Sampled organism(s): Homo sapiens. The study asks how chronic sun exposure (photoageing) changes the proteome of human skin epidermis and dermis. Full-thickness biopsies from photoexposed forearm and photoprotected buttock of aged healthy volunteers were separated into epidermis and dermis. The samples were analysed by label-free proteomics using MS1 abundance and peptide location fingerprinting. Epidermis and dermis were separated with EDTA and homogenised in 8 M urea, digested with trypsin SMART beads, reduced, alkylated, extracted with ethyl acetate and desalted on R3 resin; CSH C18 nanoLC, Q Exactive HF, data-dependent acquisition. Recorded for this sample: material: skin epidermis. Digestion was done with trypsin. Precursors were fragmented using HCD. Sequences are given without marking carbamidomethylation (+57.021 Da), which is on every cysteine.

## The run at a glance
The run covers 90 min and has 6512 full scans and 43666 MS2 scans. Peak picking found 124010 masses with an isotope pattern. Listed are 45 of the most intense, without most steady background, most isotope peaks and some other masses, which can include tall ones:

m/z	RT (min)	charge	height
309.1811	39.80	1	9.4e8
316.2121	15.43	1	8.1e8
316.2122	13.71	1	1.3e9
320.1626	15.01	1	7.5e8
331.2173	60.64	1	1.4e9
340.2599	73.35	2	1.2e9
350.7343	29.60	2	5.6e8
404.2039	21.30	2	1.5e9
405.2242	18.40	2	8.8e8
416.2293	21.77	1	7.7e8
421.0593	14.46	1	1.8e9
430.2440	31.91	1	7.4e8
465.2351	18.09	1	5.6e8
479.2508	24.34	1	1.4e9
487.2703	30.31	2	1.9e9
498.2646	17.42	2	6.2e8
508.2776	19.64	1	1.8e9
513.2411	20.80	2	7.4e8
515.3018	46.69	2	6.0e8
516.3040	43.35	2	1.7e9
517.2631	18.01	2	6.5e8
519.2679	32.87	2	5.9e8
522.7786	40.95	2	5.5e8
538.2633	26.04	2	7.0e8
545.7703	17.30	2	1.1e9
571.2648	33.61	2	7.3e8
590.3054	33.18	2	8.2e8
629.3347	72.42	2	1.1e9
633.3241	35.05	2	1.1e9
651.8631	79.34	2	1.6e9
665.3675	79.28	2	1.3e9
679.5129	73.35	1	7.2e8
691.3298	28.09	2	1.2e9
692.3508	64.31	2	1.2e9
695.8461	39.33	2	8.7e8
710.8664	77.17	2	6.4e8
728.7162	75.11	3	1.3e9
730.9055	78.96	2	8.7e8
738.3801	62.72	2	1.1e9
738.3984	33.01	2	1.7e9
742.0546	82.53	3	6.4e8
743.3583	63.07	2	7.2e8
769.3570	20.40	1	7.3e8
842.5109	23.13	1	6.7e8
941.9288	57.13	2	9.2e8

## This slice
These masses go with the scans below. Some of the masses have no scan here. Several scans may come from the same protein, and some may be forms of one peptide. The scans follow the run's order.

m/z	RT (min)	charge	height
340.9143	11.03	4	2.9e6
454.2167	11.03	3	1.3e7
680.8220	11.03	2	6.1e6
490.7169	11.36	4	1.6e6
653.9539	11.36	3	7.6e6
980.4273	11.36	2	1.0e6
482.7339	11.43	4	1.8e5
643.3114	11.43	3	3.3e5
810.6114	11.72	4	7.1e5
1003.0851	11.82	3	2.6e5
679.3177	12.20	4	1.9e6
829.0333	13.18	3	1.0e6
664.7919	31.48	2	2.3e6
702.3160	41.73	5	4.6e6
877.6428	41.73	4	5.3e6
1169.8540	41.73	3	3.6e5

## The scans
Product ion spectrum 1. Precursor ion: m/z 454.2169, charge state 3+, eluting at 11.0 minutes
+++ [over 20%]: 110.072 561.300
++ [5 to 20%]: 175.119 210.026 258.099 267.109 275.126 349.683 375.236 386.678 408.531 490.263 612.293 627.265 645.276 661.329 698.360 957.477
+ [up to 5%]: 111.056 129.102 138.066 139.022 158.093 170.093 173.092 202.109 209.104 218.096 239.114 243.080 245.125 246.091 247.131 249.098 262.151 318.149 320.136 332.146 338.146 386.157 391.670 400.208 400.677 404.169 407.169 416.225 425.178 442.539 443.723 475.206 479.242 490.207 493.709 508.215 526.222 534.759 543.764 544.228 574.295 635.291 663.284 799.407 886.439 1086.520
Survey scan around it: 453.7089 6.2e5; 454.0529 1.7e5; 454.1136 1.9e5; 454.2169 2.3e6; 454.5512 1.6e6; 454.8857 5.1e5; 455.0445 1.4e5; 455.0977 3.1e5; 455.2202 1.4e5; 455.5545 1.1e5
Ions assigned:
| m/z | ion |
|---|---|
| 175.12 | y1 +R |
| 262.15 | y2 +S |
| 375.24 | y3 +I |
| 490.26 | y4 +D |
| 561.30 | y5 +A |
| 698.36 | y6 +H |
| 349.68 | y6²⁺ |
| 799.41 | y7 +T |
| 400.21 | y7²⁺ |
| 886.44 | y8 +S |
| 443.72 | y8²⁺ |
| 957.48 | y9 +A |
| 479.24 | y9²⁺ |
| 1086.52 | y10 +E |
| 543.76 | y10²⁺ |
| 612.29 | y11²⁺ +H |
| 408.53 | y11³⁺ |
| 275.13 | b2 +HH |
| 138.07 | b2²⁺ |
| 404.17 | b3 +E |
| 475.21 | b4 +A |
| 663.28 | b6 +ST |
| 332.15 | b6²⁺ |
| 400.68 | b7²⁺ +H |
| 493.71 | b9²⁺ +AD |
| 158.09 | y1-NH3 |
| 245.13 | y2-NH3 |
| 534.76 | y10-H2O²⁺ |
| 386.16 | b3-H2O |
| 544.23 | b5-H2O |
| 645.28 | b6-H2O |
| 391.67 | b7-H2O²⁺ |
| 247.13 | a2 |
| 635.29 | a6 |
| 209.10 | internal HA |
| 239.11 | internal TH |
| 249.10 | internal HE-H2O |
| 267.11 | internal HE |
| 320.14 | internal HEA-H2O |
| 338.15 | internal HEA |
| 425.18 | internal HEAS |
| 110.07 | immonium H |
Peptide call: HHEASTHADISR (prob. 99%)
Protein: Filaggrin (FLG, P20930)

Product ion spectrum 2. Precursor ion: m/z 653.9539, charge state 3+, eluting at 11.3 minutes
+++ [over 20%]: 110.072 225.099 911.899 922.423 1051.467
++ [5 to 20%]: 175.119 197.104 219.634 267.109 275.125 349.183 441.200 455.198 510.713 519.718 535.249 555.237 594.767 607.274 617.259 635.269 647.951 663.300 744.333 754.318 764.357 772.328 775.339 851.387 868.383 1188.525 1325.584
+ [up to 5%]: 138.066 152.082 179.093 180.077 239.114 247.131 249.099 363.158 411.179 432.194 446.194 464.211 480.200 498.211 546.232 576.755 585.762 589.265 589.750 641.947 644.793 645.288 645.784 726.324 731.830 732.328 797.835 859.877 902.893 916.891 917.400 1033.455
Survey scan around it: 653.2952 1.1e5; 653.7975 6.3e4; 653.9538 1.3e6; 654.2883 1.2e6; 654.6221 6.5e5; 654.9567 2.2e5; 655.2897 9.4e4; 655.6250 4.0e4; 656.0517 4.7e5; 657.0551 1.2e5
Ions assigned:
| m/z | ion |
|---|---|
| 175.12 | y1 +R |
| 349.18 | y3 +SS |
| 464.21 | y4 +D |
| 535.25 | y5 +A |
| 764.36 | y7 +TQ |
| 851.39 | y8 +S |
| 922.42 | y9 +A |
| 1051.47 | y10 +E |
| 1188.53 | y11 +H |
| 594.77 | y11²⁺ |
| 1325.58 | y12 +H |
| 731.83 | y13²⁺ +H |
| 775.34 | y14²⁺ +S |
| 868.38 | y15²⁺ +W |
| 911.90 | y16²⁺ +S |
| 225.10 | b2 +HS |
| 411.18 | b3 +W |
| 498.21 | b4 +S |
| 635.27 | b5 +H |
| 772.33 | b6 +H |
| 455.20 | b7²⁺ +H |
| 519.72 | b8²⁺ +E |
| 555.24 | b9²⁺ +A |
| 1033.46 | y10-H2O |
| 585.76 | y11-H2O²⁺ |
| 902.89 | y16-H2O²⁺ |
| 480.20 | b4-H2O |
| 617.26 | b5-H2O |
| 754.32 | b6-H2O |
| 510.71 | b8-H2O²⁺ |
| 546.23 | b9-H2O²⁺ |
| 589.75 | b10-H2O²⁺ |
| 197.10 | a2 |
| 607.27 | a5 |
| 744.33 | a6 |
| 647.95 | parent-H2O³⁺ |
| 239.11 | internal HE-CO |
| 247.13 | internal HH-CO |
| 249.10 | internal HE-H2O |
| 267.11 | internal HE |
| 275.13 | internal HH |
| 110.07 | immonium H |
| 732.33 | y13²⁺ 13C |
Peptide call: HSWSHHHEASTQADSSR (prob. 99%)
Protein: Filaggrin (FLG, P20930)

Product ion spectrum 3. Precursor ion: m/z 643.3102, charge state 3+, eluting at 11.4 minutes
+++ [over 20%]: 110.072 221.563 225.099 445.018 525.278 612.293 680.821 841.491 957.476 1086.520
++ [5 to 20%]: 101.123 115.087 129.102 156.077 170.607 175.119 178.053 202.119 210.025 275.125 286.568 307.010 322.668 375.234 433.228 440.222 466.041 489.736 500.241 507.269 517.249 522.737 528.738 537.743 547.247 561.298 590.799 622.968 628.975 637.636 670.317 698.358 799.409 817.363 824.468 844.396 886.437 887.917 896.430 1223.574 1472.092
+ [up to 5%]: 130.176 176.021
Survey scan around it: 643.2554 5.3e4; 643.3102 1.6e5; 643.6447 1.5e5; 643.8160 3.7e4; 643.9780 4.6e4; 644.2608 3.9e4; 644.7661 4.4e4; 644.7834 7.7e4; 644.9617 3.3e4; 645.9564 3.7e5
Ions assigned:
| m/z | ion |
|---|---|
| 175.12 | y1 +R |
| 375.23 | y3 +IS |
| 561.30 | y5 +AD |
| 698.36 | y6 +H |
| 799.41 | y7 +T |
| 886.44 | y8 +S |
| 957.48 | y9 +A |
| 1086.52 | y10 +E |
| 1223.57 | y11 +H |
| 612.29 | y11²⁺ |
| 680.82 | y12²⁺ +H |
| 225.10 | b2 +HS |
| 275.13 | internal HH |
| 110.07 | immonium H |
Peptide call: HSVSRHHEASTHADISR selected as M+1 (prob. 90%)
Protein: Filaggrin (FLG, P20930)

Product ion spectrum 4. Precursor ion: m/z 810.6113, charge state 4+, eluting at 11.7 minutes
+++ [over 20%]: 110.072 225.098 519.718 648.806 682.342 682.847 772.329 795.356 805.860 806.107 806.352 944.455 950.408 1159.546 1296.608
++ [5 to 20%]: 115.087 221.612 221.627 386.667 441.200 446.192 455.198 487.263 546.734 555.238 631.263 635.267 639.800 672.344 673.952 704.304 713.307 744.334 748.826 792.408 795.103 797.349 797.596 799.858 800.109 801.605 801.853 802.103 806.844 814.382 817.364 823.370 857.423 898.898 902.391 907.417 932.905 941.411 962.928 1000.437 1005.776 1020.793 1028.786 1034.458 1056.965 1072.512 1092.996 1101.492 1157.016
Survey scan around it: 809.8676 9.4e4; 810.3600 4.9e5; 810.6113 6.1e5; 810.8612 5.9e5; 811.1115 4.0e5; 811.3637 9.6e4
Ions assigned:
| m/z | ion |
|---|---|
| 487.26 | y5 |
| 672.34 | y7 +GQ |
| 857.42 | y9 +GQ |
| 944.46 | y10 +S |
| 814.38 | y16²⁺ |
| 907.42 | y18²⁺ +AD |
| 1034.46 | y29³⁺ |
| 225.10 | b2 +HS |
| 635.27 | b5 +WSH |
| 772.33 | b6 +H |
| 386.67 | b6²⁺ |
| 455.20 | b7²⁺ +H |
| 519.72 | b8²⁺ +E |
| 555.24 | b9²⁺ +A |
| 713.31 | b12²⁺ +STQ |
| 748.83 | b13²⁺ +A |
| 898.90 | y18-NH3²⁺ |
| 962.93 | y19-NH3²⁺ |
| 1056.97 | y21-NH3²⁺ |
| 1157.02 | y23-NH3²⁺ |
| 446.19 | b7-H2O²⁺ |
| 704.30 | b12-H2O²⁺ |
| 744.33 | a6 |
| 805.86 | parent-H2O⁴⁺ |
| 806.11 | parent-NH3⁴⁺ |
| 110.07 | immonium H |
| 806.35 | parent-NH3⁴⁺ 13C |
Peptide call: HSWSHHHEASTQADSSRHSQ[Deamidated]SGQGQSAGPR selected as M+1 (prob. 85%)
Protein: Filaggrin (FLG, P20930)

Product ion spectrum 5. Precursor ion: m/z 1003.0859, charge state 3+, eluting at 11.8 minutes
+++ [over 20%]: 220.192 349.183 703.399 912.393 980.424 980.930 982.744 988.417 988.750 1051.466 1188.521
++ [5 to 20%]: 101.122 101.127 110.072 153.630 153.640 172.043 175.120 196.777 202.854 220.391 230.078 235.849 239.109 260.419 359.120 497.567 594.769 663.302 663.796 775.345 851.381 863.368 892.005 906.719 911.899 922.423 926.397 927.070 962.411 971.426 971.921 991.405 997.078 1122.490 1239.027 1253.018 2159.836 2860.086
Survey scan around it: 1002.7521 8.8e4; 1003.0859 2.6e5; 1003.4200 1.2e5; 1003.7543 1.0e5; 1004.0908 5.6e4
Ions assigned:
| m/z | ion |
|---|---|
| 175.12 | y1 +R |
| 349.18 | y3 +SS |
| 663.30 | y6 +QAD |
| 851.38 | y8 +ST |
| 922.42 | y9 +A |
| 1051.47 | y10 +E |
| 1188.52 | y11 +H |
| 594.77 | y11²⁺ |
| 775.35 | y14²⁺ +SHH |
| 911.90 | y16²⁺ +SW |
| 980.42 | y17²⁺ +H |
| 926.40 | y25³⁺ |
| 230.08 | b2 +ND |
| 359.12 | b3 +E |
| 971.43 | y17-H2O²⁺ |
| 971.92 | y17-NH3²⁺ |
| 997.08 | parent-NH3³⁺ |
| 110.07 | immonium H |
| 912.39 | y16²⁺ 13C |
| 980.93 | y17²⁺ 13C |
Peptide call: NDEQ[Deamidated]SGDGSRHSWSHHHEASTQADSSR selected as M+1 (prob. 80%); alternatively NDEQSGDGSRHSWSHHHEASTQADSSR selected as M+2 (prob. 5%)
Protein: Filaggrin (FLG, P20930)

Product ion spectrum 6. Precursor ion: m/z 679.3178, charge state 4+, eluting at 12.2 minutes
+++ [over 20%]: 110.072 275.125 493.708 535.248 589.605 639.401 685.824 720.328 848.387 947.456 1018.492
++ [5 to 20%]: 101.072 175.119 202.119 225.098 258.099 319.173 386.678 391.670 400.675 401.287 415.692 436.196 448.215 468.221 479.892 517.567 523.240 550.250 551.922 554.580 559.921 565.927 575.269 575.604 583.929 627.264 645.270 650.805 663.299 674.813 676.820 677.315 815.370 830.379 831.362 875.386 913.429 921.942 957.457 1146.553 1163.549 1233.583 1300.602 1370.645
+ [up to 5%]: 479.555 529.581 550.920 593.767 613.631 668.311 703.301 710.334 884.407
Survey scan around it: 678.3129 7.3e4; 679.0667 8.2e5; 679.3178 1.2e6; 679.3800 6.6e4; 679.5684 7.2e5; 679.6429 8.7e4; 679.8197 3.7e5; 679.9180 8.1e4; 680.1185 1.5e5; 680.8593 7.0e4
Ions assigned:
| m/z | ion |
|---|---|
| 175.12 | y1 +R |
| 319.17 | y3 +GS |
| 448.22 | y4 +E |
| 535.25 | y5 +S |
| 720.33 | y7 +GQ |
| 848.39 | y8 +Q |
| 947.46 | y9 +V |
| 1018.49 | y10 +A |
| 921.94 | y17²⁺ |
| 957.46 | y18²⁺ +A |
| 275.13 | b2 +HH |
| 400.68 | b7²⁺ |
| 436.20 | b8²⁺ +A |
| 493.71 | b9²⁺ +D |
| 550.25 | b10²⁺ +I |
| 593.77 | b11²⁺ +S |
| 565.93 | b15³⁺ |
| 589.61 | b16³⁺ +A |
| 703.30 | y7-NH3 |
| 830.38 | y8-H2O |
| 831.36 | y8-NH3 |
| 415.69 | y8-H2O²⁺ |
| 677.32 | y13-H2O²⁺ |
| 913.43 | y17-NH3²⁺ |
| 645.27 | b6-H2O |
| 391.67 | b7-H2O²⁺ |
| 875.39 | b16-NH3²⁺ |
| 674.81 | parent-NH3⁴⁺ |
| 225.10 | internal HS |
| 101.07 | immonium Q |
| 110.07 | immonium H |
Peptide call: HHEASTHADISRHSQ[Deamidated]AVQGQSEGSR selected as M+1 (prob. 85%)
Protein: Filaggrin (FLG, P20930)

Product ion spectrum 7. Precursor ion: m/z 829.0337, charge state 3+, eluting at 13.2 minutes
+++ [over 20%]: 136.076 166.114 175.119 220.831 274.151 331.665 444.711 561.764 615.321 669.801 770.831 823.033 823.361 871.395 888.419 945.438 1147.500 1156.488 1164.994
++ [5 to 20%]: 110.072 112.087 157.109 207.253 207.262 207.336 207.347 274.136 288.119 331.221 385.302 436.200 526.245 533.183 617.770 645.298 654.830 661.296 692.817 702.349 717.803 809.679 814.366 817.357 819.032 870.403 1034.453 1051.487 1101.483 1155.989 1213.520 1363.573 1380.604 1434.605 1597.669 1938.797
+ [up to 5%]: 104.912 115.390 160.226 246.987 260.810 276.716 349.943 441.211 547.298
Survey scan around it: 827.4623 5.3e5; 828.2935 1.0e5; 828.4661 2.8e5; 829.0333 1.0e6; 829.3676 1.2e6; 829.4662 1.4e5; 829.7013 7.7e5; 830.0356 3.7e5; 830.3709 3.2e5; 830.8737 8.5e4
Ions assigned:
| m/z | ion |
|---|---|
| 175.12 | y1 +R |
| 331.22 | y2 +R |
| 166.11 | y2²⁺ |
| 547.30 | y4 +SE |
| 274.15 | y4²⁺ |
| 331.67 | y5²⁺ +D |
| 888.42 | y7 +PE |
| 444.71 | y7²⁺ |
| 1051.49 | y8 +Y |
| 526.25 | y8²⁺ |
| 561.76 | y9²⁺ +A |
| 669.80 | y11²⁺ +SE |
| 770.83 | y13²⁺ +SD |
| 1164.99 | y21²⁺ |
| 615.32 | b6 |
| 702.35 | b7 +S |
| 945.44 | b9 +QD |
| 1147.50 | b11 +SD |
| 617.77 | b12²⁺ +S |
| 1363.57 | b13 +E |
| 1434.61 | b14 +A |
| 717.80 | b14²⁺ |
| 1597.67 | b15 +Y |
| 1938.80 | b18 +PED |
| 1155.99 | b21²⁺ +SER |
| 157.11 | y1-H2O |
| 645.30 | y5-NH3 |
| 870.40 | y7-H2O |
| 871.40 | y7-NH3 |
| 436.20 | y7-NH3²⁺ |
| 1034.45 | y8-NH3 |
| 1156.49 | y21-NH3²⁺ |
| 823.03 | parent-H2O³⁺ |
| 823.36 | parent-NH3³⁺ |
| 288.12 | internal SEA |
| 112.09 | immonium R-NH3 |
| 136.08 | immonium Y |
Peptide call: RQGSSVSQDSDSEAYPEDSERR (prob. 99%)
Protein: Filaggrin (FLG, P20930)

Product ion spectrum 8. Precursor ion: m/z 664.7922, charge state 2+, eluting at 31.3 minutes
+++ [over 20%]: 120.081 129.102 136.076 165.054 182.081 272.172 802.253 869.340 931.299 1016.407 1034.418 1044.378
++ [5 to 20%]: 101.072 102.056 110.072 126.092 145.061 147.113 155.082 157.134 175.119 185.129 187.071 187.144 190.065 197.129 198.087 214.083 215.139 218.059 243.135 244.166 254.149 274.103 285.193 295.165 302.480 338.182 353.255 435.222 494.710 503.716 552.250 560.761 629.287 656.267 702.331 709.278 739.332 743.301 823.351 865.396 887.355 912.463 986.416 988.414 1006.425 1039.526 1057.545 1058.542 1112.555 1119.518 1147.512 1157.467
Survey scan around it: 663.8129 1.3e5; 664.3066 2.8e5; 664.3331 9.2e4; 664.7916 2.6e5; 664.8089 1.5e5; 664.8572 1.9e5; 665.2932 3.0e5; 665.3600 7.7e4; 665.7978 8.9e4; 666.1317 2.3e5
Ions assigned:
| m/z | ion |
|---|---|
| 182.08 | y1 +Y |
| 295.17 | y2 +L |
| 145.06 | b2 +SG |
| 274.10 | b3 +E |
| 656.27 | b7 |
| 743.30 | b8 +S |
| 887.36 | b10 +GS |
| 1034.42 | b11 +F |
| 1147.51 | b12 +L |
| 869.34 | b10-H2O |
| 1016.41 | b11-H2O |
| 1006.43 | a11 |
| 102.06 | immonium E |
| 110.07 | immonium H |
| 120.08 | immonium F |
| 136.08 | immonium Y |
Peptide call: SGETSGHSGSFLY (prob. 99%)
Protein: Filaggrin (FLG, P20930)

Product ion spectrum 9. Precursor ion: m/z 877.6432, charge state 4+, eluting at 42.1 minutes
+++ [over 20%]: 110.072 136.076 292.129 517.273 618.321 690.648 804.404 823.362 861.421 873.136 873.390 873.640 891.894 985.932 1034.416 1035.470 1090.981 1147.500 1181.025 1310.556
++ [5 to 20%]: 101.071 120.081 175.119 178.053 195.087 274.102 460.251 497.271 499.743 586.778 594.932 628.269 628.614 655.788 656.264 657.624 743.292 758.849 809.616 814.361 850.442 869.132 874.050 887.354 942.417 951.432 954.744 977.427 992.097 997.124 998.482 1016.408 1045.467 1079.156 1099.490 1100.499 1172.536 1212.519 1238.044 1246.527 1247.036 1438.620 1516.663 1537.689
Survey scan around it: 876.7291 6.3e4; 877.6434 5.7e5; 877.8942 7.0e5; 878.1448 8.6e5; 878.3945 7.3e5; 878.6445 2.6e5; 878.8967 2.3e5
Compared with scan 8, the neutral mass is about 2178.97 Da heavier. Recurring here: scan 8's b3, b7, b8, b10, b11 and b12.
Ions assigned:
| m/z | ion |
|---|---|
| 175.12 | y1 +R |
| 460.25 | y4 +PST |
| 517.27 | y5 +G |
| 618.32 | y6 +T |
| 804.40 | y7 +W |
| 861.42 | y8 +G |
| 998.48 | y9 +H |
| 499.74 | y9²⁺ |
| 1172.54 | y11 +SS |
| 586.78 | y11²⁺ |
| 1516.66 | y14 +QSE |
| 758.85 | y14²⁺ |
| 823.36 | y15²⁺ +E |
| 891.89 | y16²⁺ +H |
| 594.93 | y16³⁺ |
| 942.42 | y17²⁺ +T |
| 628.61 | y17³⁺ |
| 985.93 | y18²⁺ +S |
| 657.62 | y18³⁺ |
| 1035.47 | y19²⁺ +V |
| 690.65 | y19³⁺ |
| 1099.49 | y20²⁺ +Q |
| 1181.03 | y21²⁺ +Y |
| 951.43 | y26³⁺ |
| 997.12 | y27³⁺ +H |
| 274.10 | b3 +SGE |
| 656.26 | b7 |
| 743.29 | b8 +S |
| 887.35 | b10 +GS |
| 1034.42 | b11 +F |
| 1147.50 | b12 +L |
| 1310.56 | b13 +Y |
| 655.79 | b13²⁺ |
| 1438.62 | b14 +Q |
| 1537.69 | b15 +V |
| 814.36 | y15-H2O²⁺ |
| 977.43 | y18-NH3²⁺ |
| 1090.98 | y20-NH3²⁺ |
| 1016.41 | b11-H2O |
| 1246.53 | b24-H2O²⁺ |
| 1247.04 | b24-NH3²⁺ |
| 628.27 | a7 |
| 873.14 | parent-H2O⁴⁺ |
| 873.39 | parent-NH3⁴⁺ |
| 195.09 | internal GH |
| 292.13 | internal YQ |
| 101.07 | immonium Q |
| 110.07 | immonium H |
| 120.08 | immonium F |
| 136.08 | immonium Y |
| 873.64 | parent-NH3⁴⁺ 13C |
Peptide call: SGETSGHSGSFLYQVSTHEQSESSHGWTGPSTR (prob. 99%)
Protein: Filaggrin (FLG, P20930)

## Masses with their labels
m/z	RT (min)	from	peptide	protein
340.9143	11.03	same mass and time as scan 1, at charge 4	HHEASTHADISR	FLG
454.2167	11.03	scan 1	HHEASTHADISR	FLG
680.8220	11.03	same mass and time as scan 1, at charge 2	HHEASTHADISR	FLG
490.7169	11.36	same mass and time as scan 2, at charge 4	HSWSHHHEASTQADSSR	FLG
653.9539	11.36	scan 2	HSWSHHHEASTQADSSR	FLG
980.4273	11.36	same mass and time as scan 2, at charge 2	HSWSHHHEASTQADSSR	FLG
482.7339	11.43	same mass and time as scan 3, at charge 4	HSVSRHHEASTHADISR selected as M+1	FLG
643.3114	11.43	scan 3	HSVSRHHEASTHADISR selected as M+1	FLG
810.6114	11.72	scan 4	HSWSHHHEASTQADSSRHSQ[Deamidated]SGQGQSAGPR selected as M+1	FLG
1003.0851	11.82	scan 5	NDEQ[Deamidated]SGDGSRHSWSHHHEASTQADSSR selected as M+1 (uncertain)	FLG
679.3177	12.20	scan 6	HHEASTHADISRHSQ[Deamidated]AVQGQSEGSR selected as M+1	FLG
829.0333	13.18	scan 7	RQGSSVSQDSDSEAYPEDSERR	FLG
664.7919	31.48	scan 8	SGETSGHSGSFLY	FLG
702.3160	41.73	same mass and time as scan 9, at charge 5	SGETSGHSGSFLYQVSTHEQSESSHGWTGPSTR	FLG
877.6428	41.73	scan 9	SGETSGHSGSFLYQVSTHEQSESSHGWTGPSTR	FLG
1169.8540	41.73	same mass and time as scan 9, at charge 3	SGETSGHSGSFLYQVSTHEQSESSHGWTGPSTR	FLG

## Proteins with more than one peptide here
- Scans 1, 2, 3, 4, 5, 6, 7, 8 and 9: 9 peptides of Filaggrin (FLG, P20930). These scans cover residues 2728-2760, 2858-2882, 3177-3193, 3491-3530 and 3858-3879 of its 4061 residues.